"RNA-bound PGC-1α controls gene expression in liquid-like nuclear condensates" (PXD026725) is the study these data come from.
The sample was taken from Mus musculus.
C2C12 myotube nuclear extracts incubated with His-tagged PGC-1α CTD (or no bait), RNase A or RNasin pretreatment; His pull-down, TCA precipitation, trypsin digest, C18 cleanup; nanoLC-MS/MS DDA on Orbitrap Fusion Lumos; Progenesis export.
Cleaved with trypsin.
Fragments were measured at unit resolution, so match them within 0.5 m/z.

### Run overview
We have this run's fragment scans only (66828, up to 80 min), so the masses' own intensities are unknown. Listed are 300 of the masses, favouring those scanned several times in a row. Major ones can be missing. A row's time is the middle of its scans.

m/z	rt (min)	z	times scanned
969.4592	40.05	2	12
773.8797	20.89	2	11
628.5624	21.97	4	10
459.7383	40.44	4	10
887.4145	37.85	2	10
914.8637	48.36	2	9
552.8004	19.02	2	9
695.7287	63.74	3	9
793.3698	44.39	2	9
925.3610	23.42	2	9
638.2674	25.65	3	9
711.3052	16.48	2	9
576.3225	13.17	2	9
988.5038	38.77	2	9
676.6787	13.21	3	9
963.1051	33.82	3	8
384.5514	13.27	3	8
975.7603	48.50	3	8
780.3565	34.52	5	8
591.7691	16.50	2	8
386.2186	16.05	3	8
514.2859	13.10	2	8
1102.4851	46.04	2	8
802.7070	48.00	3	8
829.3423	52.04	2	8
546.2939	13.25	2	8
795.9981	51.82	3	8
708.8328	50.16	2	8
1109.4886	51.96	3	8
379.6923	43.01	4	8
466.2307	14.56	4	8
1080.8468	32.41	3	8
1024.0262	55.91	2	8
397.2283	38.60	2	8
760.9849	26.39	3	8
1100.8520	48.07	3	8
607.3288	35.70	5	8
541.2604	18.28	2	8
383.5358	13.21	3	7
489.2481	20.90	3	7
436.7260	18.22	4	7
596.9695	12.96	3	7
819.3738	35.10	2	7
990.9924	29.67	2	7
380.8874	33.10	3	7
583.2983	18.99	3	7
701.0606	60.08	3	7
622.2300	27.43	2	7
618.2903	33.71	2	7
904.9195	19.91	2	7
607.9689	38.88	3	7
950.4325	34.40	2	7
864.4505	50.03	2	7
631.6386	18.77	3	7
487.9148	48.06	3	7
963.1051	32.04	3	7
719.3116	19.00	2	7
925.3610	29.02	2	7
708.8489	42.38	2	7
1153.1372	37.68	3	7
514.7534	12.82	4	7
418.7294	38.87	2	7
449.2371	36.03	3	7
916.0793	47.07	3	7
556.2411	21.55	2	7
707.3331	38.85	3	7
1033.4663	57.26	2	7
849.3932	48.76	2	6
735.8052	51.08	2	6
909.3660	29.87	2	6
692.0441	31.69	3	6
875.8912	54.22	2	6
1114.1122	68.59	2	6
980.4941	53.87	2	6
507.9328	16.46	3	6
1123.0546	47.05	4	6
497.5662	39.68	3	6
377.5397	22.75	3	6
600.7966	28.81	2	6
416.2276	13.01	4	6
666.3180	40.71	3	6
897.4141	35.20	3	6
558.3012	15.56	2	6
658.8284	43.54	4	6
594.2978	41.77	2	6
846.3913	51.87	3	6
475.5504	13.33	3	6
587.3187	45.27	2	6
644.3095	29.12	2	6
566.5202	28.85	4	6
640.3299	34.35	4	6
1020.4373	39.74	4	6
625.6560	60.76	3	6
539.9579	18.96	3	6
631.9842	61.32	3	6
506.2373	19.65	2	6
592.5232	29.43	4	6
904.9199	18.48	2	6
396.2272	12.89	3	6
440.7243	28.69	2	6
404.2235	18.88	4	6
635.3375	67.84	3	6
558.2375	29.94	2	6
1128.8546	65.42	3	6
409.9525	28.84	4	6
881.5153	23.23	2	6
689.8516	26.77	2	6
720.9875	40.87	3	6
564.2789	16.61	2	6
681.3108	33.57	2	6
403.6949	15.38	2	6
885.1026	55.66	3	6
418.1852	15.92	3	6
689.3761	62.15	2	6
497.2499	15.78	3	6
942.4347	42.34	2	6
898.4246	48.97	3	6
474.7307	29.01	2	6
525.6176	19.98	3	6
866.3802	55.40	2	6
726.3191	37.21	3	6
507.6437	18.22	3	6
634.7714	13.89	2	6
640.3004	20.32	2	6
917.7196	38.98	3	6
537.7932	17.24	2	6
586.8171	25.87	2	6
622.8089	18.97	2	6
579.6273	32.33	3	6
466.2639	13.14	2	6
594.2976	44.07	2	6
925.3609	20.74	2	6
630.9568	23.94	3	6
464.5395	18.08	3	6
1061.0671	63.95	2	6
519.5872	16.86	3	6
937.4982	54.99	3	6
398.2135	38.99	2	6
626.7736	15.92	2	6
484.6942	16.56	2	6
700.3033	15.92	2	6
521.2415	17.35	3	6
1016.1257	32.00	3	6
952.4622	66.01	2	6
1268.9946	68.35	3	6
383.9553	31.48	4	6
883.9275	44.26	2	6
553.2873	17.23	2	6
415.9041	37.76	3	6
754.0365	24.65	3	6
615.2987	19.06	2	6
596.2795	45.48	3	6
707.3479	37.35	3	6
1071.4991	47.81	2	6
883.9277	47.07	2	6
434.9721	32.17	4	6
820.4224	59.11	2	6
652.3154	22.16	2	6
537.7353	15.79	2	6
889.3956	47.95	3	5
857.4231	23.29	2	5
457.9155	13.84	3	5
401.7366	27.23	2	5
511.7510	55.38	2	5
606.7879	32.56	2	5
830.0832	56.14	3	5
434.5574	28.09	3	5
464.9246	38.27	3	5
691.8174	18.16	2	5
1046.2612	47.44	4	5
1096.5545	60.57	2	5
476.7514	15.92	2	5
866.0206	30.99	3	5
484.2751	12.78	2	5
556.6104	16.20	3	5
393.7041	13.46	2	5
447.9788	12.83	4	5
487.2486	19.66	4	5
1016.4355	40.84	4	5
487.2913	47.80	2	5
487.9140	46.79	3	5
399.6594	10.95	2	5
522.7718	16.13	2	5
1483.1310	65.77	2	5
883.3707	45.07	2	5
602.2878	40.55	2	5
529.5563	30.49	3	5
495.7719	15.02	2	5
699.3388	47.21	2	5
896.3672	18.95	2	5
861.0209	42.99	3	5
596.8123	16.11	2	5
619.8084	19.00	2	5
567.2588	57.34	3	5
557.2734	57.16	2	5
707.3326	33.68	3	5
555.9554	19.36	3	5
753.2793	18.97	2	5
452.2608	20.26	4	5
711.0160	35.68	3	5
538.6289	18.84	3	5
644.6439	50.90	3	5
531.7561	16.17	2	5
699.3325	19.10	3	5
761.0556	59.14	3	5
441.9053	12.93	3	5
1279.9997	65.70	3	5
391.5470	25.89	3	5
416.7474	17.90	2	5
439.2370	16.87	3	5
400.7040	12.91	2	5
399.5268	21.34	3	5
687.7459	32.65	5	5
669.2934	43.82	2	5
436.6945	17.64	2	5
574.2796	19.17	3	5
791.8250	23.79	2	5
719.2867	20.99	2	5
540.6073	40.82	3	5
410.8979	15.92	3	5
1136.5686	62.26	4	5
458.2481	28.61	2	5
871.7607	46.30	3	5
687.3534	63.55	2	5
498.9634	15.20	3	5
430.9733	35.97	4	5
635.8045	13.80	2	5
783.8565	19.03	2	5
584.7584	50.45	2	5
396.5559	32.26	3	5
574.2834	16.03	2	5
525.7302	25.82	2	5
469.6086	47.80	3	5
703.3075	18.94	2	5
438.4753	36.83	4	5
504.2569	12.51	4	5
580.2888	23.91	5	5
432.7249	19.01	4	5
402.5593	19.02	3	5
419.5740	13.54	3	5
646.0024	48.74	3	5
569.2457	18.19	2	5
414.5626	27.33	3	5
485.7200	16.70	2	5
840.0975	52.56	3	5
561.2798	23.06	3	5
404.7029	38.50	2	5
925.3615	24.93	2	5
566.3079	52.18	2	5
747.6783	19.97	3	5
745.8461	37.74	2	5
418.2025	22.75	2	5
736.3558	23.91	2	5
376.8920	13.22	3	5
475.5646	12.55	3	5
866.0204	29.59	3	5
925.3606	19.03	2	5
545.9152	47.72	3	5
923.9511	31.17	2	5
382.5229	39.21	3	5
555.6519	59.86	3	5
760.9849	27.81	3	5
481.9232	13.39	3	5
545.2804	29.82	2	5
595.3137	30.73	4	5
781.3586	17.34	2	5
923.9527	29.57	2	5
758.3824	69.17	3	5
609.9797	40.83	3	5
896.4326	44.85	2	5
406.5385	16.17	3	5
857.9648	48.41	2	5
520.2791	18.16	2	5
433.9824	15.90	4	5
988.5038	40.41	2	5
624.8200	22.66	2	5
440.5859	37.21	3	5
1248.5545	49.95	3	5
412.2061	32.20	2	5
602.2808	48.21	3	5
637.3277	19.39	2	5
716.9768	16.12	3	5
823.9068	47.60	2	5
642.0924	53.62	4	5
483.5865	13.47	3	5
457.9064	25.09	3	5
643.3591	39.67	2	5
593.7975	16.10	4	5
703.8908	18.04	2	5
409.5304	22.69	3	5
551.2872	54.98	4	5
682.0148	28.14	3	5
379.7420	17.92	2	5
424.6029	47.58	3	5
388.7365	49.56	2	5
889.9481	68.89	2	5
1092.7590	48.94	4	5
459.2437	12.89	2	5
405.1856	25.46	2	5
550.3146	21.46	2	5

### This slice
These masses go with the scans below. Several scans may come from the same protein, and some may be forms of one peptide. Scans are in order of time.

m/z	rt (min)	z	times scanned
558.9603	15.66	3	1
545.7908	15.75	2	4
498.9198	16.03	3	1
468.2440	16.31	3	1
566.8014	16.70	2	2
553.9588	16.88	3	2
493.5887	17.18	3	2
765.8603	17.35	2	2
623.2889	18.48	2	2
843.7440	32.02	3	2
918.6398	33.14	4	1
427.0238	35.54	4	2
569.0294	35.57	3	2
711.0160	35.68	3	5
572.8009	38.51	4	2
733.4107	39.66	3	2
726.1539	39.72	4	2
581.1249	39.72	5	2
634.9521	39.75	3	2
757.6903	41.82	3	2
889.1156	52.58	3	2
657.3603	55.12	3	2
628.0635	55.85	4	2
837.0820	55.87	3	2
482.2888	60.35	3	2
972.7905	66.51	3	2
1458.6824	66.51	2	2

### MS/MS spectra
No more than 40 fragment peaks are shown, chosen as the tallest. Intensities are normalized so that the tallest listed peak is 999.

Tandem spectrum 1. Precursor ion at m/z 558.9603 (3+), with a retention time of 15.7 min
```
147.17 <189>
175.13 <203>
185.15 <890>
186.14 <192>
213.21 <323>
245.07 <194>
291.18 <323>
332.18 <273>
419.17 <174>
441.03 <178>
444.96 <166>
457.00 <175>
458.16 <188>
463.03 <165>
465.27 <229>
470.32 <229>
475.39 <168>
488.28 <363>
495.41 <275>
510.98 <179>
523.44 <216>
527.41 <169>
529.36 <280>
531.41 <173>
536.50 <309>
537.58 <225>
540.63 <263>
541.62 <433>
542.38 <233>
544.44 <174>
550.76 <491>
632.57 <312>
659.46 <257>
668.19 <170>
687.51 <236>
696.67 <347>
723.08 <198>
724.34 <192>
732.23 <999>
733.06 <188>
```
Fragment ions: 147.17 is y1 +K | 291.18 is y3 +SG | 419.17 is y4 +K | 632.57 is y11++ | 668.19 is y12++ +A | 696.67 is y13++ +G | 732.23 is y14++ +A | 488.28 is y14+++ | 213.21 is b2 +VI | 185.15 is a2
Assignment: VIAGASKNQEEEKSGK
Probability: 90%
Protein: Thyroid hormone receptor-associated protein 3 (Thrap3, Q569Z6)

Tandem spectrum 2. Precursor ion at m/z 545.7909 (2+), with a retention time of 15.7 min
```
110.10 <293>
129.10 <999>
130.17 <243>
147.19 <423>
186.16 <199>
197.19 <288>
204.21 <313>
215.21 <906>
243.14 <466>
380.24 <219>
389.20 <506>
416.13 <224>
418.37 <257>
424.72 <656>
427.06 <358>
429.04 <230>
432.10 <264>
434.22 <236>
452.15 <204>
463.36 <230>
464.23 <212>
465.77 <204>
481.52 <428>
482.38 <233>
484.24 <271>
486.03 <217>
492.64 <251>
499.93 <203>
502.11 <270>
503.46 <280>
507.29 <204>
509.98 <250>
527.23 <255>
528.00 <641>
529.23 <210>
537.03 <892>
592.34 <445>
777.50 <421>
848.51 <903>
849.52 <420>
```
Fragment ions: 147.19 is y1 +K | 204.21 is y2 +G | 463.36 is y5 +STA | 592.34 is y6 +E | 777.50 is y8 +GK | 389.20 is y8++ | 848.51 is y9 +A | 424.72 is y9++ | 481.52 is y10++ +L | 243.14 is b2 +EL | 129.10 is y1-H2O | 186.16 is y2-H2O | 215.21 is a2 | 537.03 is precursor-H2O++ | 849.52 is y9 13C
Assignment: ELAGKESTAGK
Probability: 99%
Protein: Junctional sarcoplasmic reticulum protein 1 (Jsrp1, Q3MI48)

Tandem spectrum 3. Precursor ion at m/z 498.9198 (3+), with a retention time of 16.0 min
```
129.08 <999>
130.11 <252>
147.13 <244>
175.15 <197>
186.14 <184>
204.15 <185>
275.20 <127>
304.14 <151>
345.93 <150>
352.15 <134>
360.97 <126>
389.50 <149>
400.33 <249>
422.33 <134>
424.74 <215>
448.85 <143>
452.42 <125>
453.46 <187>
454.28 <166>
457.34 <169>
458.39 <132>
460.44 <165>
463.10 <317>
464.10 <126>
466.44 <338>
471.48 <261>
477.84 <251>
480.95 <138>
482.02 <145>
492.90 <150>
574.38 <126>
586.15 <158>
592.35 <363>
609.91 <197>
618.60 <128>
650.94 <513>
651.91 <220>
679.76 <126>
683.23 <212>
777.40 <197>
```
Compared with scan 2, the neutral mass is about 404.17 Da heavier. Recurring here: that scan's y1, y2, y5, y6, y8, y8++ and y9++.
Fragment ions: 147.13 is y1 +K | 204.15 is y2 +G | 275.20 is y3 +A | 463.10 is y5 +ST | 592.35 is y6 +E | 360.97 is y7++ +K | 777.40 is y8 +G | 389.50 is y8++ | 424.74 is y9++ +A | 609.91 is y12++ +KEL | 452.42 is b8++ | 129.08 is y1-H2O | 186.14 is y2-H2O | 492.90 is precursor-H2O+++ | 464.10 is y5 13C
Assignment: M(+15.99)EKELAGKESTAGK
Probability: 99%
Protein: Junctional sarcoplasmic reticulum protein 1 (Jsrp1, Q3MI48)

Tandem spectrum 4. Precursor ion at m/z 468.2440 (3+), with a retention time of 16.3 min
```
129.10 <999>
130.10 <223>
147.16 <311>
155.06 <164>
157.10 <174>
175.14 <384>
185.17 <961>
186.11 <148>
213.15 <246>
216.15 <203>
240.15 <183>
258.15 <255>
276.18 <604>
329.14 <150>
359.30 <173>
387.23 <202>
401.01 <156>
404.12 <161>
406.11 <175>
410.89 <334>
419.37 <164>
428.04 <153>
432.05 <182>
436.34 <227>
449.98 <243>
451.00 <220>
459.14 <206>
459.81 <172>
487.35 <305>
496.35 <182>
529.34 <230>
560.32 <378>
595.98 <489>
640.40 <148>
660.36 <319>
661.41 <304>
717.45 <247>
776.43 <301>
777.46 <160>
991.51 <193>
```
Compared with scan 1, this peptide measures about 272.15 Da lighter. The peaks in common include that scan's b2 and y1. Moved by the same mass, divided by the ion's charge: scan 1's y11++ to 496.35 (y8++ here), y13++ to 560.32 (y10++ here), y14++ to 595.98 (y11++ here).
Fragment ions: 147.16 is y1 +K | 276.18 is y2 +E | 776.43 is y6 | 991.51 is y8 +SK | 496.35 is y8++ | 560.32 is y10++ +GA | 595.98 is y11++ +A | 213.15 is b2 +VI | 129.10 is y1-H2O | 258.15 is y2-H2O | 387.23 is y3-H2O | 185.17 is a2 | 777.46 is y6 13C
Assignment: VIAGASKNQEEEK
Probability: 99%
Protein: Thyroid hormone receptor-associated protein 3 (Thrap3, Q569Z6)

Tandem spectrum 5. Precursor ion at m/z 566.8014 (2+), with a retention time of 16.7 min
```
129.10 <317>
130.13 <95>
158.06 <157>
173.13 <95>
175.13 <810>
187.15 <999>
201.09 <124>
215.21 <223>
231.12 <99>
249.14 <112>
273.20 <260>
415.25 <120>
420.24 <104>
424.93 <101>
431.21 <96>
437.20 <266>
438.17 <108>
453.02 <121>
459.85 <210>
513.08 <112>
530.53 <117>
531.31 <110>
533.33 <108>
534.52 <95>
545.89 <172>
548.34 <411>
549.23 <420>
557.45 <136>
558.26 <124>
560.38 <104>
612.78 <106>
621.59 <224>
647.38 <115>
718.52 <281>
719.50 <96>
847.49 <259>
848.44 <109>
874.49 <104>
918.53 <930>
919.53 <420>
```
Fragment ions: 175.13 is y1 +R | 533.33 is y4 +EKT | 647.38 is y5 +N | 718.52 is y6 +A | 847.49 is y7 +E | 918.53 is y8 +A | 459.85 is y8++ | 215.21 is b2 +TI | 415.25 is b4 +AE | 187.15 is a2 | 719.50 is y6 13C | 848.44 is y7 13C | 919.53 is y8 13C
Assignment: TIAEANEKTR
Probability: 99%
Protein: Laminin subunit gamma-1 (Lamc1, P02468)

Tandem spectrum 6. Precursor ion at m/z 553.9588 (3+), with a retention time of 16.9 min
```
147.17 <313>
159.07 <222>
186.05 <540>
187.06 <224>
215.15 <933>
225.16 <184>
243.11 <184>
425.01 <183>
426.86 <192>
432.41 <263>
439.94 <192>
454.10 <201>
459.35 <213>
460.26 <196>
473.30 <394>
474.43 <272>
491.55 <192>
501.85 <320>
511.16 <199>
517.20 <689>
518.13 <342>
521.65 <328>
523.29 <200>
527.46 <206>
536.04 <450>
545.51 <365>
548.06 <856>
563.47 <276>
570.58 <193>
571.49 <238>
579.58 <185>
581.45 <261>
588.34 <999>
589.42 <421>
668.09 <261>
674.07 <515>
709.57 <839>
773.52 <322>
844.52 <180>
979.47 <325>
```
Relative to scan 2, the neutral mass is about 569.29 Da heavier. Recurring here: scan 2's b2. Moved by the same mass, divided by the ion's charge: scan 2's y2 to 773.52 (y8 here), y8++ to 674.07 (y14++ here), y9++ to 709.57 (y15++ here).
Fragment ions: 517.20 is y5 | 588.34 is y6 +A | 773.52 is y8 +GK | 844.52 is y9 +A | 581.45 is y12++ +EST | 674.07 is y14++ +GK | 709.57 is y15++ +A | 511.16 is y16+++ +L | 243.11 is b2 +EL | 225.16 is b2-H2O | 563.47 is b12-H2O++ | 215.15 is a2 | 548.06 is precursor-H2O+++ | 589.42 is y6 13C
Assignment: ELAGKESTAGKAGTSPR
Probability: 99%
Protein: Junctional sarcoplasmic reticulum protein 1 (Jsrp1, Q3MI48)

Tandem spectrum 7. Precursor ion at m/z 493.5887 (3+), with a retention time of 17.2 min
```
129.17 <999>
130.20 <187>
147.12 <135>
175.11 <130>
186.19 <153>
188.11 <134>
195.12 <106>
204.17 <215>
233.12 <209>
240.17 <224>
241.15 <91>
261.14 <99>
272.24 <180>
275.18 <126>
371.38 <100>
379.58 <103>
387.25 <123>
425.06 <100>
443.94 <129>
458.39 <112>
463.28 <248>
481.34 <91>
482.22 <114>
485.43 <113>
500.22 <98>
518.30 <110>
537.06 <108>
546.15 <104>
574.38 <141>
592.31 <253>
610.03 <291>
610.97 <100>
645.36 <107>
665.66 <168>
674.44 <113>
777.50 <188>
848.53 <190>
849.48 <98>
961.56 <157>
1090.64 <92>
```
Against scan 3, the neutral mass is about 15.99 Da lighter. The peaks in common include scan 3's y1, y2, y3, y5, y6, y8, y9++ and y12++.
Fragment ions: 147.12 is y1 +K | 204.17 is y2 +G | 275.18 is y3 +A | 463.28 is y5 +ST | 592.31 is y6 +E | 777.50 is y8 +GK | 848.53 is y9 +A | 425.06 is y9++ | 961.56 is y10 +L | 481.34 is y10++ | 1090.64 is y11 +E | 546.15 is y11++ | 610.03 is y12++ +K | 674.44 is y13++ +E | 261.14 is b2 +ME | 195.12 is b3++ +K | 518.30 is b4 +E | 129.17 is y1-H2O | 186.19 is y2-H2O | 574.38 is y6-H2O | 500.22 is b4-H2O | 371.38 is b7-H2O++ | 233.12 is a2 | 849.48 is y9 13C
Assignment: MEKELAGKESTAGK
Probability: 99%
Protein: Junctional sarcoplasmic reticulum protein 1 (Jsrp1, Q3MI48)

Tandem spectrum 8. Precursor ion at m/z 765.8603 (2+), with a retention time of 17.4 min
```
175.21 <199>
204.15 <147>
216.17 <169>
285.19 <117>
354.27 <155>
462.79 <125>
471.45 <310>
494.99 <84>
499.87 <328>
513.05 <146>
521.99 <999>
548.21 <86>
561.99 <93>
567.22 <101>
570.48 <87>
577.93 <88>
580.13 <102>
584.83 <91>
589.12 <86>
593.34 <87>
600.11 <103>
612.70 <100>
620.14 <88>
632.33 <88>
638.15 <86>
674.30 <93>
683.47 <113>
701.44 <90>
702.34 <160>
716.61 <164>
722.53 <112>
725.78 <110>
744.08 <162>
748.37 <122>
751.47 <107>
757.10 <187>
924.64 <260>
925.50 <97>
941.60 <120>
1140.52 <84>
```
Fragment ions: 175.21 is y1 +R | 589.12 is y4 +ERE | 941.60 is y8 | 471.45 is y8++ | 521.99 is y9++ +T | 722.53 is y13++ | 216.17 is b2 +SQ | 1140.52 is y10-NH3 | 285.19 is b3-H2O | 757.10 is precursor-H2O++
Assignment: SQSADTPGPTERER
Probability: 99%
Protein: Homer protein homolog 3 (Homer3, Q99JP6)

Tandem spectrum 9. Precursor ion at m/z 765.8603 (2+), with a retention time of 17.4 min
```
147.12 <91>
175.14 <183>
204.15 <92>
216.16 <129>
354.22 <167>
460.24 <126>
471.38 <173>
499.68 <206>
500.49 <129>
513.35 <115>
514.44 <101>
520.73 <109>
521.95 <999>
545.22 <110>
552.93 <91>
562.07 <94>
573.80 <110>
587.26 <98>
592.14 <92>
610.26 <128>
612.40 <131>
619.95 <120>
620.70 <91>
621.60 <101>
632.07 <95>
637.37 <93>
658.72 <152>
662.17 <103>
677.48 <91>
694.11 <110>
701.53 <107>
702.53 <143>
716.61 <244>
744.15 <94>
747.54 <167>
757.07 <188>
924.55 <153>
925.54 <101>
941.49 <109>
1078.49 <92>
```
The same precursor as scan 8 and at about the same time. Recurring here: scan 8's b2, y1, y8 and y9++.
Fragment ions: 175.14 is y1 +R | 460.24 is y3 +RE | 941.49 is y8 | 521.95 is y9++ +T | 216.16 is b2 +SQ | 744.15 is b8 | 471.38 is y8++ or b5-H2O | 924.55 is b10-H2O or y8-NH3 | 757.07 is precursor-H2O++
Assignment: SQSADTPGPTERER
Probability: 90%
Protein: Homer protein homolog 3 (Homer3, Q99JP6)

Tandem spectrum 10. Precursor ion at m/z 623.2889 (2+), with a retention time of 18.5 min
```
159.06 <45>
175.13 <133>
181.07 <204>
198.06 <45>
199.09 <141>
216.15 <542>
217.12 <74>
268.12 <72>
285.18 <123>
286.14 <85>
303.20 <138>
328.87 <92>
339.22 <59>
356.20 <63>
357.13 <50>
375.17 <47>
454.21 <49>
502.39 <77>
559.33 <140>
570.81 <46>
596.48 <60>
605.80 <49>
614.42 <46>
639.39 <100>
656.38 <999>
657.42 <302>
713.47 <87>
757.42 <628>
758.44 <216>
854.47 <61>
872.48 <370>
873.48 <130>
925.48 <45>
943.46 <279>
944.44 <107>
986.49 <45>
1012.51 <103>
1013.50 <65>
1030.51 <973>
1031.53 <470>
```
Compared with scan 8, the neutral mass is about 285.14 Da lighter. Shared peaks include that scan's b2 and y1. Moved by the same mass, divided by the ion's charge: scan 8's y8 to 656.38 (y6 here), y8++ to 328.87 (y6++ here).
Fragment ions: 175.13 is y1 +R | 502.39 is y4 +PTE | 559.33 is y5 +G | 656.38 is y6 +P | 328.87 is y6++ | 757.42 is y7 +T | 872.48 is y8 +D | 943.46 is y9 +A | 1030.51 is y10 +S | 216.15 is b2 +SQ | 303.20 is b3 +S | 639.39 is y6-NH3 | 854.47 is y8-H2O | 1012.51 is y10-H2O | 570.81 is y11-H2O++ | 198.06 is b2-H2O | 199.09 is b2-NH3 | 285.18 is b3-H2O | 356.20 is b4-H2O | 614.42 is precursor-H2O++ | 657.42 is y6 13C | 758.44 is y7 13C | 873.48 is y8 13C | 944.44 is y9 13C | 1031.53 is y10 13C
Assignment: SQSADTPGPTER
Probability: 99%
Protein: Homer protein homolog 3 (Homer3, Q99JP6)

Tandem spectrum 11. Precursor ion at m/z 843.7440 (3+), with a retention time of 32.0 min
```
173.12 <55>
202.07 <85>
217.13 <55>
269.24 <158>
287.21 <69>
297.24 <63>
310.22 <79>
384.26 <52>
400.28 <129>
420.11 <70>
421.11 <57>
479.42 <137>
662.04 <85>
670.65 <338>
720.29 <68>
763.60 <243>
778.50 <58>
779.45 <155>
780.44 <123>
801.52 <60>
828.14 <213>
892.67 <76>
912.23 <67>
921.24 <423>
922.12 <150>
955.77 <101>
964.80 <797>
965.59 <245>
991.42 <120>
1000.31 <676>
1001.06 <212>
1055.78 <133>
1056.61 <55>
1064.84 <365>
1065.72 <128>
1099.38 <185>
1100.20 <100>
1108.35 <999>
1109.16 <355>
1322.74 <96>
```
Fragment ions: 400.28 is y3 +KPR | 801.52 is y7 | 479.42 is y8++ +R | 670.65 is y12++ | 763.60 is y14++ +SV | 828.14 is y15++ +E | 892.67 is y16++ +E | 921.24 is y17++ +G | 964.80 is y18++ +S | 1000.31 is y19++ +A | 1064.84 is y20++ +E | 1108.35 is y21++ +S | 202.07 is b3 +GGS | 1001.06 is b21++ | 1322.74 is y12-NH3 | 912.23 is y17-H2O++ | 297.24 is b4-H2O | 384.26 is b5-H2O | 287.21 is a4 | 1099.38 is y21-H2O++ or y21-NH3++
Assignment: GGSISEASGEESVPLGDRGSQEKPR
Probability: 99%
Protein: Junctional sarcoplasmic reticulum protein 1 (Jsrp1, Q3MI48)

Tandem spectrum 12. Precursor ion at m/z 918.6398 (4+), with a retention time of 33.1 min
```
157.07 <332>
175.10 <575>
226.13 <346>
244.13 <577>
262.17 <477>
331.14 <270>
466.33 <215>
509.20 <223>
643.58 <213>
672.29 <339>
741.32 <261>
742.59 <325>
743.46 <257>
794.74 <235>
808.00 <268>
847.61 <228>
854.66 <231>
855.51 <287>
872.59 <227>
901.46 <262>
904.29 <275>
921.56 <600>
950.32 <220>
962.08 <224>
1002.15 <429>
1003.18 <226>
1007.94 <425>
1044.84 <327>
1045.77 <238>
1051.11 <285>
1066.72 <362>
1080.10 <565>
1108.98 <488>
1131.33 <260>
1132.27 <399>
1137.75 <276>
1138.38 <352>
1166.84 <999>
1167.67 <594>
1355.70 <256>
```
Fragment ions: 466.33 is y4 | 741.32 is y7 +STS | 1002.15 is y17++ | 1066.72 is y18++ +E | 1131.33 is y19++ +E | 1355.70 is y23++ | 904.29 is y23+++ | 1007.94 is y26+++ +SSH | 175.10 is b2 +SS | 157.07 is b2-H2O | 331.14 is b4-H2O | 244.13 is b3-H2O or y2-H2O | 262.17 is y2 or b3 | 1137.75 is y30+++ or b31+++ | 1166.84 is y20++ or y31+++
Assignment: SSSSSSQSSHSYKAEEYPEEAEEREESTSGFDK
Probability: 90%
Protein: Thyroid hormone receptor-associated protein 3 (Thrap3, Q569Z6)

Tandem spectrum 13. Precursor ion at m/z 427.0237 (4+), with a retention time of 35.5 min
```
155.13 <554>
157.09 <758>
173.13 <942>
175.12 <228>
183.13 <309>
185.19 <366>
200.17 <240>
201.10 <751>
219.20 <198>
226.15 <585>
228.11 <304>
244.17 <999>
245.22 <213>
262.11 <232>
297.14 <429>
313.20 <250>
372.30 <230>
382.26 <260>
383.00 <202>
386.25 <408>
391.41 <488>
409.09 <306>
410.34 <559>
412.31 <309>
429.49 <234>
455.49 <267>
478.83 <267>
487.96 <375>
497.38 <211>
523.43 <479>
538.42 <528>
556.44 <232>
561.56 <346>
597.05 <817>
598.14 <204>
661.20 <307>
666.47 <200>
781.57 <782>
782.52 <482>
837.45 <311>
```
Fragment ions: 244.17 is y2 +PK | 372.30 is y3 +K | 556.44 is y5 +AI | 781.57 is y7 +PQ | 391.41 is y7++ | 455.49 is y8++ +K | 561.56 is y10++ +LV | 597.05 is y11++ +A | 661.20 is y12++ +K | 478.83 is y13+++ +I | 201.10 is b2 +AE | 226.15 is y2-H2O | 538.42 is y5-H2O | 666.47 is y6-H2O | 173.13 is a2 | 782.52 is y7 13C
Assignment: AEAIKALVKPQAIKPK
Probability: 99%
Protein: Large ribosomal subunit protein eL29 (Rpl29, P47915)

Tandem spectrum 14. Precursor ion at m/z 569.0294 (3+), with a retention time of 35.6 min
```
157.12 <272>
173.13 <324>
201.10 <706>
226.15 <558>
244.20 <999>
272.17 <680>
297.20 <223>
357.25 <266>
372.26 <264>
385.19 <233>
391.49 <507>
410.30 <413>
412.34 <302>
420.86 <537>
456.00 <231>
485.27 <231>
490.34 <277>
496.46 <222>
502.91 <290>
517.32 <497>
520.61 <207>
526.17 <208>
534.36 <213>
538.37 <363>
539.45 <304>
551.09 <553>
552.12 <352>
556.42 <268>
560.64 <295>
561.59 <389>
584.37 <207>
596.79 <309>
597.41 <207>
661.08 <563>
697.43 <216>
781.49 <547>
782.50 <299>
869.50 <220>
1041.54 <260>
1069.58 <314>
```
Same neutral mass as scan 13, in a different charge state and at about the same time. Recurring here: scan 13's y2, y3, y5, y7, y7++, y10++, y11++ and y12++.
Fragment ions: 244.20 is y2 +PK | 372.26 is y3 +K | 556.42 is y5 +AI | 781.49 is y7 +PQ | 391.49 is y7++ | 561.59 is y10++ +LVK | 596.79 is y11++ +A | 661.08 is y12++ +K | 201.10 is b2 +AE | 272.17 is b3 +A | 385.19 is b4 +I | 584.37 is b6 +KA | 697.43 is b7 +L | 520.61 is b15+++ | 226.15 is y2-H2O | 538.37 is y5-H2O | 173.13 is a2 | 357.25 is a4 | 485.27 is y4 or a5 | 782.50 is y7 13C
Assignment: AEAIKALVKPQAIKPK
Probability: 99%
Protein: Large ribosomal subunit protein eL29 (Rpl29, P47915)

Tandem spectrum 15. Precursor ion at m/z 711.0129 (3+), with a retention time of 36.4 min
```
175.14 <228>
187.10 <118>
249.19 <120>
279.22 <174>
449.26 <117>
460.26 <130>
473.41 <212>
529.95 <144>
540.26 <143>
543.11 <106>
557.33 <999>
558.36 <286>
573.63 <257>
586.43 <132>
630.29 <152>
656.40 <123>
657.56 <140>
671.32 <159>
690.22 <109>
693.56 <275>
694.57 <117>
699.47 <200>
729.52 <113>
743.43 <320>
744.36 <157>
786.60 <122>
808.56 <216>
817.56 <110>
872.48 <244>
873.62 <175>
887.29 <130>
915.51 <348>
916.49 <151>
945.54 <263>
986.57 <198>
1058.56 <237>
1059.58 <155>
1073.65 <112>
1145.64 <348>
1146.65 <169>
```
Fragment ions: 175.14 is y1 +R | 460.26 is y4 +LGD | 557.33 is y5 +P | 279.22 is y5++ | 656.40 is y6 +V | 743.43 is y7 +S | 872.48 is y8 +E | 1058.56 is y10 +GE | 529.95 is y10++ | 1145.64 is y11 +S | 573.63 is y11++ | 586.43 is b6 | 699.47 is b7 +I | 786.60 is b8 +S | 915.51 is b9 +E | 986.57 is b10 +A | 1073.65 is b11 +S | 630.29 is b13++ +GE | 729.52 is b15-H2O++ | 744.36 is y7 13C | 873.62 is y8 13C | 916.49 is b9 13C | 1059.58 is y10 13C | 1146.65 is y11 13C
Assignment: VERGGSISEASGEESVPLGDR
Probability: 99%
Protein: Junctional sarcoplasmic reticulum protein 1 (Jsrp1, Q3MI48)

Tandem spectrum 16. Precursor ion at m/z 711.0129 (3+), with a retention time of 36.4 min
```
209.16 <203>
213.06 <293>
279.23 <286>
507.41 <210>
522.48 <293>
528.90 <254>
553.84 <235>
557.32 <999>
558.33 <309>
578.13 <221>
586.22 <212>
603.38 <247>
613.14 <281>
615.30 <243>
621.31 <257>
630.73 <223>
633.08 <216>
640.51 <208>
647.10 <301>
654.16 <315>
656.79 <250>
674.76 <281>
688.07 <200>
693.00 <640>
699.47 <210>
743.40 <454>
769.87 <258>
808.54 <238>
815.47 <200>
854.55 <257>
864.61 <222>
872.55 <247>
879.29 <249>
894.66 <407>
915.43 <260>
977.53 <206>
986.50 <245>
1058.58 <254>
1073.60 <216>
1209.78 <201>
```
Same precursor as scan 15 and at about the same time. Shared peaks include that scan's b10, b11, b13++, y5, y5++, y7, y8 and y10.
Fragment ions: 557.32 is y5 | 279.23 is y5++ | 743.40 is y7 +SV | 872.55 is y8 +E | 1058.58 is y10 +GE | 586.22 is b6 | 699.47 is b7 +I | 915.43 is b9 +SE | 986.50 is b10 +A | 1073.60 is b11 +S | 630.73 is b13++ +GE | 854.55 is y8-H2O | 621.31 is b13-H2O++ | 558.33 is y5 13C
Assignment: VERGGSISEASGEESVPLGDR
Probability: 90%
Protein: Junctional sarcoplasmic reticulum protein 1 (Jsrp1, Q3MI48)

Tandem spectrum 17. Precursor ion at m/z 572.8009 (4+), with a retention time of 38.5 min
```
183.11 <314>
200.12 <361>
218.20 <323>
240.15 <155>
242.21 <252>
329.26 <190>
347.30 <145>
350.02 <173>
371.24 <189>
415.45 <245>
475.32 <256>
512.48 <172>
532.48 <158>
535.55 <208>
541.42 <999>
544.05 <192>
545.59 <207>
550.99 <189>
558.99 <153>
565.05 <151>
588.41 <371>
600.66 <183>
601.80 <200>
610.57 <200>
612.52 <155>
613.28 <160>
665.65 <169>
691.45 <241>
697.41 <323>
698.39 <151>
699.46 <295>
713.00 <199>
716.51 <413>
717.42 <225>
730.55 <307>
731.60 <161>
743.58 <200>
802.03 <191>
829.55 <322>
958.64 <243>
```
Fragment ions: none made
Assignment: not identified

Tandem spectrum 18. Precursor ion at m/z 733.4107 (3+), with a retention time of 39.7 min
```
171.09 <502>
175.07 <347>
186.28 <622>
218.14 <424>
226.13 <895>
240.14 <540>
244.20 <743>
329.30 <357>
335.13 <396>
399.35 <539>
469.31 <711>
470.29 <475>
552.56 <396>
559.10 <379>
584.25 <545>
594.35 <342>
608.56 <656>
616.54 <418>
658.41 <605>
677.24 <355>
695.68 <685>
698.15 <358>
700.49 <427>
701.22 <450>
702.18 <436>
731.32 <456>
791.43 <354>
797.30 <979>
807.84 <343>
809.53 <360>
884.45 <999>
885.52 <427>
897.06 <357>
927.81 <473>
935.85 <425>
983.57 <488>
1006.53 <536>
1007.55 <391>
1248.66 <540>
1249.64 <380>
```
Fragment ions: 244.20 is y2 +PK | 469.31 is y4 +PQ | 700.49 is y7 +SGS | 797.30 is y8 +P | 884.45 is y9 +S | 983.57 is y10 +V | 695.68 is y14++ | 807.84 is y16++ +PK | 935.85 is y19++ +SPA | 329.30 is b3 +KEA | 584.25 is b6 +SPA | 809.53 is b8 +PK | 608.56 is b12++ | 240.14 is b2-H2O | 791.43 is b8-H2O | 885.52 is y9 13C
Assignment: KEASPAPKPPVLVSPSGSPQPK
Probability: 90%
Protein: Junctional sarcoplasmic reticulum protein 1 (Jsrp1, Q3MI48)

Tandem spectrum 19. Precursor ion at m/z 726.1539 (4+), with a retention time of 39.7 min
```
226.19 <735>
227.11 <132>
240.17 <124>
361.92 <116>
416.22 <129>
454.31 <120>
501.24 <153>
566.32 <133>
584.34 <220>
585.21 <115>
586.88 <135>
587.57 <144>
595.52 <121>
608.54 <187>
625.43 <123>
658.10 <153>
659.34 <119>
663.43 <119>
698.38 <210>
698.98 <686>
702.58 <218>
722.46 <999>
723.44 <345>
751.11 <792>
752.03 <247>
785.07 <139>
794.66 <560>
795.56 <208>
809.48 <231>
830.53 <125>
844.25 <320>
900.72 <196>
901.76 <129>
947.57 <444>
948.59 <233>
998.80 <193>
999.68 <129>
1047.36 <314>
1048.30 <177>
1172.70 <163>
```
Against scan 18, the neutral mass is about 703.38 Da heavier. The peaks in common include that scan's b6, b8 and b12++. Shifted by that mass, divided by the ion's charge: scan 18's y2 to 947.57 (y9 here), y4 to 1172.70 (y11 here), y14++ to 1047.36 (y21++ here).
Fragment ions: 625.43 is y6 | 722.46 is y7 +P | 361.92 is y7++ | 947.57 is y9 +PK | 1172.70 is y11 +PQ | 586.88 is y11++ | 702.58 is y14++ +SGS | 751.11 is y15++ +P | 501.24 is y15+++ | 794.66 is y16++ +S | 844.25 is y17++ +V | 900.72 is y18++ +L | 998.80 is y20++ +PV | 1047.36 is y21++ +P | 698.38 is y21+++ | 416.22 is b4 | 584.34 is b6 +PA | 809.48 is b8 +PK | 608.54 is b12++ | 658.10 is b13++ +V | 240.17 is b2-H2O | 566.32 is b6-H2O | 663.43 is b7-H2O | 723.44 is y7 13C | 948.59 is y9 13C
Assignment: KEASPAPKPPVLVSPSGSPQPKPGPPQAR
Probability: 99%
Protein: Junctional sarcoplasmic reticulum protein 1 (Jsrp1, Q3MI48)

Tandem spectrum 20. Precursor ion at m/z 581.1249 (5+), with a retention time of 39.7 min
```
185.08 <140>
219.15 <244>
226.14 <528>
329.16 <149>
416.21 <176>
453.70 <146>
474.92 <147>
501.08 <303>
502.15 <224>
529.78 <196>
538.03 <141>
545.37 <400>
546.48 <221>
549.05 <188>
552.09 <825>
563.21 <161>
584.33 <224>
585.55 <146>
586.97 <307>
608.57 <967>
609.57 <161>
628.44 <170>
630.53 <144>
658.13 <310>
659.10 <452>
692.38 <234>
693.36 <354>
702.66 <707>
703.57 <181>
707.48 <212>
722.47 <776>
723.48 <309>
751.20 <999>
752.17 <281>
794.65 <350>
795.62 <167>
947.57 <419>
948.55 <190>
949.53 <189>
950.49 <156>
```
Same neutral mass as scan 19, at another charge and at about the same time. The peaks in common include scan 19's b13++, y7, y9, y11++, y14++, y15++, y15+++ and y16++.
Fragment ions: 722.47 is y7 | 947.57 is y9 +PK | 586.97 is y11++ +PQ | 630.53 is y12++ +S | 659.10 is y13++ +G | 702.66 is y14++ +S | 751.20 is y15++ +P | 501.08 is y15+++ | 794.65 is y16++ +S | 563.21 is y17+++ +V | 329.16 is b3 +KEA | 416.21 is b4 +S | 584.33 is b6 +PA | 453.70 is b9++ +PKP | 552.09 is b11++ +PV | 608.57 is b12++ +L | 658.13 is b13++ +V | 723.48 is y7 13C | 948.55 is y9 13C
Assignment: KEASPAPKPPVLVSPSGSPQPKPGPPQAR
Probability: 99%
Protein: Junctional sarcoplasmic reticulum protein 1 (Jsrp1, Q3MI48)

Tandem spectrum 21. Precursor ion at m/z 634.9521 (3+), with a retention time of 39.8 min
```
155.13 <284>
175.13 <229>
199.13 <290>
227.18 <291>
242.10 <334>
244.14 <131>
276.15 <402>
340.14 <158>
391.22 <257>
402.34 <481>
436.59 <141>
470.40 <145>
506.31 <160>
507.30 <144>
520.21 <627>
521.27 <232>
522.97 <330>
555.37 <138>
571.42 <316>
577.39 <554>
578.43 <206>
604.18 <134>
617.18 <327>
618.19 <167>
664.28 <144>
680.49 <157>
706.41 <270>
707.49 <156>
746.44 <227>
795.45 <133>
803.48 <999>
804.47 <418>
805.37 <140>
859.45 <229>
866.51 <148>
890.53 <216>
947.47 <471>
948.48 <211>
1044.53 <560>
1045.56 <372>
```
Fragment ions: 175.13 is y1 +R | 506.31 is y4 +TET | 577.39 is y5 +A | 706.41 is y6 +E | 803.48 is y7 +P | 402.34 is y7++ | 890.53 is y8 +S | 947.47 is y9 +G | 1044.53 is y10 +P | 522.97 is y10++ | 391.22 is b3 +M(+15.99)QD | 520.21 is b4 +E | 617.18 is b5 +P | 746.44 is b6 +E | 859.45 is b7 +L | 664.28 is b12++ | 276.15 is b2 or y2 | 521.27 is b4 13C | 578.43 is y5 13C | 618.19 is b5 13C | 707.49 is y6 13C | 804.47 is y7 13C | 948.48 is y9 13C | 1045.56 is y10 13C
Assignment: M(+15.99)QDEPELPGSPEATETR
Probability: 99%
Protein: Junctional sarcoplasmic reticulum protein 1 (Jsrp1, Q3MI48)

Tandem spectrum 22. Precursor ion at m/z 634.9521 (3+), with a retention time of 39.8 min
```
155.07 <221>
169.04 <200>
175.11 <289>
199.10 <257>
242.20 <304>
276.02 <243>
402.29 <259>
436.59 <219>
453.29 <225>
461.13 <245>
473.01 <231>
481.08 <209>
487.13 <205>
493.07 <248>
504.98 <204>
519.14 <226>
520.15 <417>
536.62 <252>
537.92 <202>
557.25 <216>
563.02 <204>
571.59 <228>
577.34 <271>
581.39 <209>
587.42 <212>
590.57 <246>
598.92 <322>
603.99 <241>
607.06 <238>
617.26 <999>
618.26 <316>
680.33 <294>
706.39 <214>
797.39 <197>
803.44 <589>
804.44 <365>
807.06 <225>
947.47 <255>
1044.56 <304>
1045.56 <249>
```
Same precursor as scan 21 and at about the same time. Recurring here: that scan's b5, y1, y5, y6, y7, y7++, y9 and y10.
Fragment ions: 175.11 is y1 +R | 577.34 is y5 | 706.39 is y6 +E | 803.44 is y7 +P | 402.29 is y7++ | 947.47 is y9 +GS | 1044.56 is y10 +P | 520.15 is b4 | 617.26 is b5 +P | 276.02 is b2 or y2 | 618.26 is b5 13C | 804.44 is y7 13C | 1045.56 is y10 13C
Assignment: M(+15.99)QDEPELPGSPEATETR
Probability: 99%
Protein: Junctional sarcoplasmic reticulum protein 1 (Jsrp1, Q3MI48)

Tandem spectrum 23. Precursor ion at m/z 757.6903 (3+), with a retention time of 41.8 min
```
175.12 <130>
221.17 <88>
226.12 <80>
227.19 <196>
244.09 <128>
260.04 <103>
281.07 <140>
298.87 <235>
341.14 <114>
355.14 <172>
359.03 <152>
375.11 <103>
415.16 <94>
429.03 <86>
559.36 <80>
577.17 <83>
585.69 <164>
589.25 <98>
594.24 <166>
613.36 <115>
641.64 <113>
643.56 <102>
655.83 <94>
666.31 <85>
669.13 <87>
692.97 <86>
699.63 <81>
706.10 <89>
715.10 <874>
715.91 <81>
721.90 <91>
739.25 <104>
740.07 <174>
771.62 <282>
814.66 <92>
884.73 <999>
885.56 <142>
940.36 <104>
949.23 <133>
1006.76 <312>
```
Fragment ions: 175.12 is y1 +R | 559.36 is y4 +RVE | 594.24 is y10++ | 666.31 is y12++ +GS | 715.10 is y13++ +P | 771.62 is y14++ +L | 884.73 is y16++ +PE | 949.23 is y17++ +E | 1006.76 is y18++ +D | 260.04 is b2 +MQ | 375.11 is b3 +D | 940.36 is b8 | 655.83 is b12++
Assignment: MQDEPELPGSPEATETRVER
Probability: 90%
Protein: Junctional sarcoplasmic reticulum protein 1 (Jsrp1, Q3MI48)

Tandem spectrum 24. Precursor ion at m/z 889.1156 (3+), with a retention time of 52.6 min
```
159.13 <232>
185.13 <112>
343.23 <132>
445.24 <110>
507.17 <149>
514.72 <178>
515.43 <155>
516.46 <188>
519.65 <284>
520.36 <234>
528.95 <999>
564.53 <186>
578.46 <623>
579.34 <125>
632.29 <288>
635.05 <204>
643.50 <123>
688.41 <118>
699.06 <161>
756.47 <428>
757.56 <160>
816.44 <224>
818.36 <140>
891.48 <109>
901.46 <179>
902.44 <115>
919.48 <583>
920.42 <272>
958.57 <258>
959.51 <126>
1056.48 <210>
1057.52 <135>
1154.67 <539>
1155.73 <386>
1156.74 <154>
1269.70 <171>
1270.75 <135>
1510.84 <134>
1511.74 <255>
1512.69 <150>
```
Fragment ions: 445.24 is y4 | 516.46 is y5 +A | 688.41 is y7 +GD | 816.44 is y9 +GA | 958.57 is y11 +AA | 1154.67 is y13 +PV | 1269.70 is y14 +D | 1510.84 is y16 +LQ | 343.23 is b3 +RAD | 632.29 is b6 +SSD | 818.36 is b7 +W | 919.48 is b8 +T | 1056.48 is b9 +H | 528.95 is b9++ | 635.05 is b11++ +VL | 699.06 is b12++ +Q | 1511.74 is b13 +D | 901.46 is b8-H2O | 891.48 is a8 | 159.13 is immonium W | 920.42 is b8 13C | 959.51 is y11 13C | 1057.52 is b9 13C | 1155.73 is y13 13C | 1270.75 is y14 13C | 1512.69 is b13 13C
Assignment: RADSSDWTHVLQDPVAAGAGDAGLKK
Probability: 99%
Protein: Junctional sarcoplasmic reticulum protein 1 (Jsrp1, Q3MI48)

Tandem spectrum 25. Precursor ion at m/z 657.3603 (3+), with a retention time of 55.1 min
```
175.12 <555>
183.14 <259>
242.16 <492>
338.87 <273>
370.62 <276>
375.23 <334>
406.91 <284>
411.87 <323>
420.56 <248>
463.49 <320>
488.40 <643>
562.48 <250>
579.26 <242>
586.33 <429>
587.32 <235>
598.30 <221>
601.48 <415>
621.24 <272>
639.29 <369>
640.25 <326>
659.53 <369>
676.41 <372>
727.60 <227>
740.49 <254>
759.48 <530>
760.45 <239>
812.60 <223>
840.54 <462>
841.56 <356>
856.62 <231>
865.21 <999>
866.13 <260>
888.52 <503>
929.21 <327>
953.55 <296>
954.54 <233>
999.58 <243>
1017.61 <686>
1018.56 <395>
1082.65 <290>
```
Fragment ions: 175.12 is y1 +R | 375.23 is y3 +AE | 488.40 is y4 +L | 601.48 is y5 +I | 759.48 is y7 +TG | 888.52 is y8 +E | 1017.61 is y9 +E | 865.21 is y15++ | 929.21 is y16++ +Q | 242.16 is b2 +LQ | 370.62 is b6++ | 840.54 is b7 +T | 953.55 is b8 +I | 1082.65 is b9 +E | 999.58 is y9-H2O | 676.41 is b12-H2O++ | 812.60 is a7 | 760.45 is y7 13C | 1018.56 is y9 13C
Assignment: LQNIRNTIEETGILAER
Probability: 99%
Protein: Laminin subunit gamma-1 (Lamc1, P02468)

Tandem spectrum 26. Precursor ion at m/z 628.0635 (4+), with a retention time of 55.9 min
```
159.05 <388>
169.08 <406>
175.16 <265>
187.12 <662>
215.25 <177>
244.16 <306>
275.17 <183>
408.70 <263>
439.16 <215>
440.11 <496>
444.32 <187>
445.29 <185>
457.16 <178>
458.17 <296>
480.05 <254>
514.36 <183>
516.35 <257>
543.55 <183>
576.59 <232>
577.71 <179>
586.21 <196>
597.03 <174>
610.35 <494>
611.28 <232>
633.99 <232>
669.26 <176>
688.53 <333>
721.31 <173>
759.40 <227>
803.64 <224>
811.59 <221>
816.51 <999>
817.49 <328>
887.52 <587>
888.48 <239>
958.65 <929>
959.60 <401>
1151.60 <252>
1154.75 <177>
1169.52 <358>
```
Relative to scan 24, the neutral mass is about 156.10 Da lighter. Recurring here: scan 24's y5, y7, y9, y11 and y13. Moved by the same mass: scan 24's b3 to 187.12 (b2 here).
Fragment ions: 275.17 is y2 +KK | 516.35 is y5 +AGL | 688.53 is y7 +GD | 759.40 is y8 +A | 816.51 is y9 +G | 408.70 is y9++ | 887.52 is y10 +A | 444.32 is y10++ | 958.65 is y11 +A | 480.05 is y11++ | 1154.75 is y13 +PV | 187.12 is b2 +AD | 169.08 is b2-H2O | 458.17 is b5-H2O | 669.26 is b12-H2O++ | 159.05 is immonium W | 817.49 is y9 13C | 888.48 is y10 13C | 959.60 is y11 13C
Assignment: ADSSDWTHVLQDPVAAGAGDAGLKK
Probability: 90%
Protein: Junctional sarcoplasmic reticulum protein 1 (Jsrp1, Q3MI48)

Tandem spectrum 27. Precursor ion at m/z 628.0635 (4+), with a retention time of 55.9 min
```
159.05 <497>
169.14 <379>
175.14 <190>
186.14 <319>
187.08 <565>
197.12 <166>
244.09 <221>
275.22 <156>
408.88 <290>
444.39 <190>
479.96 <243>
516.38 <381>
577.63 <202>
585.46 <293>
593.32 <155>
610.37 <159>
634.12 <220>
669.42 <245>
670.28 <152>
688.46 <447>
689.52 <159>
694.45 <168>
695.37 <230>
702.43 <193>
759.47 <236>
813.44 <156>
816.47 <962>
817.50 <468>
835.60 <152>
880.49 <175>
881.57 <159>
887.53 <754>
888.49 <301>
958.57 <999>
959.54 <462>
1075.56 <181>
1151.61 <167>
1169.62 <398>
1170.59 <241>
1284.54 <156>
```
Same precursor as scan 26 and at about the same time. Shared peaks include scan 26's y7, y8, y9, y9++, y10, y10++, y11 and y11++.
Fragment ions: 275.22 is y2 +KK | 516.38 is y5 +AGL | 688.46 is y7 +GD | 759.47 is y8 +A | 816.47 is y9 +G | 408.88 is y9++ | 887.53 is y10 +A | 444.39 is y10++ | 958.57 is y11 +A | 479.96 is y11++ | 813.44 is y24+++ | 187.08 is b2 +AD | 169.14 is b2-H2O | 669.42 is b12-H2O++ | 159.05 is immonium W | 689.52 is y7 13C | 817.50 is y9 13C | 888.49 is y10 13C | 959.54 is y11 13C
Assignment: ADSSDWTHVLQDPVAAGAGDAGLKK
Probability: 90%
Protein: Junctional sarcoplasmic reticulum protein 1 (Jsrp1, Q3MI48)

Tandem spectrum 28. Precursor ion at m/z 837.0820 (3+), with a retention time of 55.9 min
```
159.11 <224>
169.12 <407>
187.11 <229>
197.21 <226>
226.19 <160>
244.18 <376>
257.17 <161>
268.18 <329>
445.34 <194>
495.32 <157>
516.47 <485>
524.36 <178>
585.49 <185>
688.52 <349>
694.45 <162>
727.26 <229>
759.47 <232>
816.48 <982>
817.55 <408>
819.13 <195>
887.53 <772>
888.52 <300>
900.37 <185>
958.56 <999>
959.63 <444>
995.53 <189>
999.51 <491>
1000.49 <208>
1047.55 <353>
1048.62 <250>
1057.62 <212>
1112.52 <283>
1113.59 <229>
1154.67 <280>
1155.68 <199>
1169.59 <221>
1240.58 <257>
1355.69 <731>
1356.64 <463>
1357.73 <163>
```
The same neutral mass as scan 26, in a different charge state and at about the same time. The peaks in common include that scan's b2, y5, y7, y8, y9, y10, y11 and y13.
Fragment ions: 445.34 is y4 | 516.47 is y5 +A | 688.52 is y7 +GD | 759.47 is y8 +A | 816.48 is y9 +G | 887.53 is y10 +A | 958.56 is y11 +A | 1057.62 is y12 +V | 1154.67 is y13 +P | 187.11 is b2 +AD | 900.37 is b8 | 999.51 is b9 +V | 1112.52 is b10 +L | 1240.58 is b11 +Q | 1355.69 is b12 +D | 727.26 is b13++ +P | 169.12 is b2-H2O | 159.11 is immonium W | 817.55 is y9 13C | 888.52 is y10 13C | 959.63 is y11 13C | 1000.49 is b9 13C | 1113.59 is b10 13C | 1155.68 is y13 13C | 1356.64 is b12 13C
Assignment: ADSSDWTHVLQDPVAAGAGDAGLKK
Probability: 99%
Protein: Junctional sarcoplasmic reticulum protein 1 (Jsrp1, Q3MI48)

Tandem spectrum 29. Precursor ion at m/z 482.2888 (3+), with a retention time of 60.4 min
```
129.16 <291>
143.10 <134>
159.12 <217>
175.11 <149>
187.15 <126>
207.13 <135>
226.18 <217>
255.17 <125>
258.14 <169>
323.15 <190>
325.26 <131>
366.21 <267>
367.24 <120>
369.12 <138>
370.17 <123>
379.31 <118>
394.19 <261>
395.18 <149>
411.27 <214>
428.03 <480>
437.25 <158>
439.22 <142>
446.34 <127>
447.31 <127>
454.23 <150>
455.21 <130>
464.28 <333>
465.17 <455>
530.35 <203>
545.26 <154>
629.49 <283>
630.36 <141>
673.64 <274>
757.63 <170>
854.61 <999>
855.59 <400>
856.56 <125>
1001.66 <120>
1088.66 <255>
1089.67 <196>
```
Fragment ions: 175.11 is y1 +R | 530.35 is y4 +ELL | 629.49 is y5 +V | 757.63 is y6 +K | 379.31 is y6++ | 854.61 is y7 +P | 428.03 is y7++ | 1001.66 is y8 +F | 1088.66 is y9 +S | 545.26 is y9++ | 673.64 is y12++ +SGI | 187.15 is b2 +VS | 226.18 is b3-H2O | 159.12 is a2 | 630.36 is y5 13C | 855.59 is y7 13C | 1089.67 is y9 13C
Assignment: VSGISFPKVELLR
Probability: 99%
Protein: Threonine--tRNA ligase, mitochondrial (Tars2, Q3UQ84)

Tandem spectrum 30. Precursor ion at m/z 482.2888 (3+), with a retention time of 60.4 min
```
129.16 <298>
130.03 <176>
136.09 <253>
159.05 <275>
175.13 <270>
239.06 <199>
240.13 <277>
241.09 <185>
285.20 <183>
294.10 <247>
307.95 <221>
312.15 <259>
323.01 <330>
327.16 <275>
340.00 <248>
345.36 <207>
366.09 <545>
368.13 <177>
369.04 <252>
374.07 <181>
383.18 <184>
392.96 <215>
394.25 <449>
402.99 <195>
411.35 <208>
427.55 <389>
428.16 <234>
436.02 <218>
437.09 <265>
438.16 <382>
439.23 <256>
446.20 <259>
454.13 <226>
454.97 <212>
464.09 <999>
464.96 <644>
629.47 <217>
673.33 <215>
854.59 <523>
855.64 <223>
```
Same precursor as scan 29 and at about the same time. Shared peaks include scan 29's y1, y5, y7, y7++ and y12++.
Fragment ions: 175.13 is y1 +R | 629.47 is y5 | 854.59 is y7 +PK | 427.55 is y7++ | 673.33 is y12++ | 383.18 is y3-H2O | 159.05 is a2 | 855.64 is y7 13C
Assignment: VSGISFPKVELLR
Probability: 90%
Protein: Threonine--tRNA ligase, mitochondrial (Tars2, Q3UQ84)

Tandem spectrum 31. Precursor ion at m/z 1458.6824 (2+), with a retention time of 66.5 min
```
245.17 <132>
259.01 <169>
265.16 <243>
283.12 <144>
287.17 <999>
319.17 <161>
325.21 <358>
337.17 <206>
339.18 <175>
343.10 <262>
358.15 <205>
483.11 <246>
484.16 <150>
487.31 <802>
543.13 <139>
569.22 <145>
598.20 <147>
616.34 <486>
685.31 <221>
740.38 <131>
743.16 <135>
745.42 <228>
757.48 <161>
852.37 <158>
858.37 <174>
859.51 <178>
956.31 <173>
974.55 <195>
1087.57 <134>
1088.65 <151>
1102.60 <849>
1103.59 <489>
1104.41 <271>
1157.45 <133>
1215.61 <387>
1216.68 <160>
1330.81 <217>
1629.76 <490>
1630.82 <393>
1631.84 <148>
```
Fragment ions: 319.17 is y3 +SGR | 487.31 is y5 +PA | 616.34 is y6 +E | 745.42 is y7 +E | 858.37 is y8 +L | 1102.60 is y10 +PF | 1215.61 is y11 +L | 1330.81 is y12 +D | 1629.76 is y15 +PSD | 757.48 is b8 | 283.12 is b3-NH3 | 740.38 is b8-NH3 | 852.37 is b9-H2O | 1103.59 is y10 13C | 1216.68 is y11 13C | 1630.82 is y15 13C
Assignment: GLEDLDGGLGSC(+57.02)LPSDDLPFLEEPASGR
Probability: 90%
Protein: Junctional sarcoplasmic reticulum protein 1 (Jsrp1, Q3MI48)

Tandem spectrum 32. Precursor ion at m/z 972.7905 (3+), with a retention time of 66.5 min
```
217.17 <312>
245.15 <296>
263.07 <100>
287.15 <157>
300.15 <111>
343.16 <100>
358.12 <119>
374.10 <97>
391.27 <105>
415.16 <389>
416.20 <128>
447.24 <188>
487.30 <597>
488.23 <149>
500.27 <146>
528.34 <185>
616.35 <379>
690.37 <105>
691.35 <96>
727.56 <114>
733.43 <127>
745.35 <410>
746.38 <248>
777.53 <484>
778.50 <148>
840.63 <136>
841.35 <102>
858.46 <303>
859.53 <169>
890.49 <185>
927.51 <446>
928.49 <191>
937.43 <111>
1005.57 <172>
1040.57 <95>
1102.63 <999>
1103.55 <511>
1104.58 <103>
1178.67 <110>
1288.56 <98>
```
Same neutral mass as scan 31, at another charge and at about the same time. The peaks in common include that scan's y5, y6, y7, y8 and y10.
Fragment ions: 487.30 is y5 | 616.35 is y6 +E | 745.35 is y7 +E | 858.46 is y8 +L | 1005.57 is y9 +F | 1102.63 is y10 +P | 300.15 is b3 +GLE | 415.16 is b4 +D | 528.34 is b5 +L | 927.51 is b10 | 841.35 is y8-NH3 | 727.56 is b15-H2O++ | 500.27 is a5 | 416.20 is b4 13C | 488.23 is y5 13C | 746.38 is y7 13C | 859.53 is y8 13C | 928.49 is b10 13C | 1103.55 is y10 13C
Assignment: GLEDLDGGLGSC(+57.02)LPSDDLPFLEEPASGR
Probability: 90%
Protein: Junctional sarcoplasmic reticulum protein 1 (Jsrp1, Q3MI48)

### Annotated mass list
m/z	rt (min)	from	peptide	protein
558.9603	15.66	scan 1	VIAGASKNQEEEKSGK	Thrap3
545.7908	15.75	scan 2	ELAGKESTAGK	Jsrp1
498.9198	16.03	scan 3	M(+15.99)EKELAGKESTAGK	Jsrp1
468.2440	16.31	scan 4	VIAGASKNQEEEK	Thrap3
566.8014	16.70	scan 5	TIAEANEKTR	Lamc1
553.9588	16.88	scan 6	ELAGKESTAGKAGTSPR	Jsrp1
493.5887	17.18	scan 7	MEKELAGKESTAGK	Jsrp1
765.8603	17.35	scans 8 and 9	SQSADTPGPTERER	Homer3
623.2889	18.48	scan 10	SQSADTPGPTER	Homer3
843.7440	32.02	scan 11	GGSISEASGEESVPLGDRGSQEKPR	Jsrp1
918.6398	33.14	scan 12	SSSSSSQSSHSYKAEEYPEEAEEREESTSGFDK	Thrap3
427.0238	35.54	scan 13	AEAIKALVKPQAIKPK	Rpl29
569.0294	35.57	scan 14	AEAIKALVKPQAIKPK	Rpl29
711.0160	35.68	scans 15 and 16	VERGGSISEASGEESVPLGDR	Jsrp1
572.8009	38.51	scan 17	unknown	-
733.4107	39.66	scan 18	KEASPAPKPPVLVSPSGSPQPK	Jsrp1
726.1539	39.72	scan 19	KEASPAPKPPVLVSPSGSPQPKPGPPQAR	Jsrp1
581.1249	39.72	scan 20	KEASPAPKPPVLVSPSGSPQPKPGPPQAR	Jsrp1
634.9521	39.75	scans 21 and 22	M(+15.99)QDEPELPGSPEATETR	Jsrp1
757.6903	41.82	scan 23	MQDEPELPGSPEATETRVER	Jsrp1
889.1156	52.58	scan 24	RADSSDWTHVLQDPVAAGAGDAGLKK	Jsrp1
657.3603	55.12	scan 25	LQNIRNTIEETGILAER	Lamc1
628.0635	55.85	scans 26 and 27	ADSSDWTHVLQDPVAAGAGDAGLKK	Jsrp1
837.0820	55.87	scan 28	ADSSDWTHVLQDPVAAGAGDAGLKK	Jsrp1
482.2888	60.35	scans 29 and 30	VSGISFPKVELLR	Tars2
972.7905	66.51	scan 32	GLEDLDGGLGSC(+57.02)LPSDDLPFLEEPASGR	Jsrp1
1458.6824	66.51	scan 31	GLEDLDGGLGSC(+57.02)LPSDDLPFLEEPASGR	Jsrp1

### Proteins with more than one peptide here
- Scans 1, 4 and 12: 3 peptides of Thyroid hormone receptor-associated protein 3 (Thrap3, Q569Z6). These scans cover residues 453-468 and 776-808 of its 951 residues.
- Scans 2, 3, 6, 7, 11, 15, 16, 18, 19, 20, 21, 22, 23, 24, 26, 27, 28, 31 and 32: 12 peptides of Junctional sarcoplasmic reticulum protein 1 (Jsrp1, Q3MI48). These scans cover residues 5-32, 44-89 and 172-245 of its 332 residues.
- Scans 5 and 25: 2 peptides of Laminin subunit gamma-1 (Lamc1, P02468). These scans cover residues 1115-1131 and 1395-1404 of its 1607 residues.
- Scans 8, 9 and 10: 2 peptides of Homer protein homolog 3 (Homer3, Q99JP6). These scans cover residues 157-170 of its 356 residues.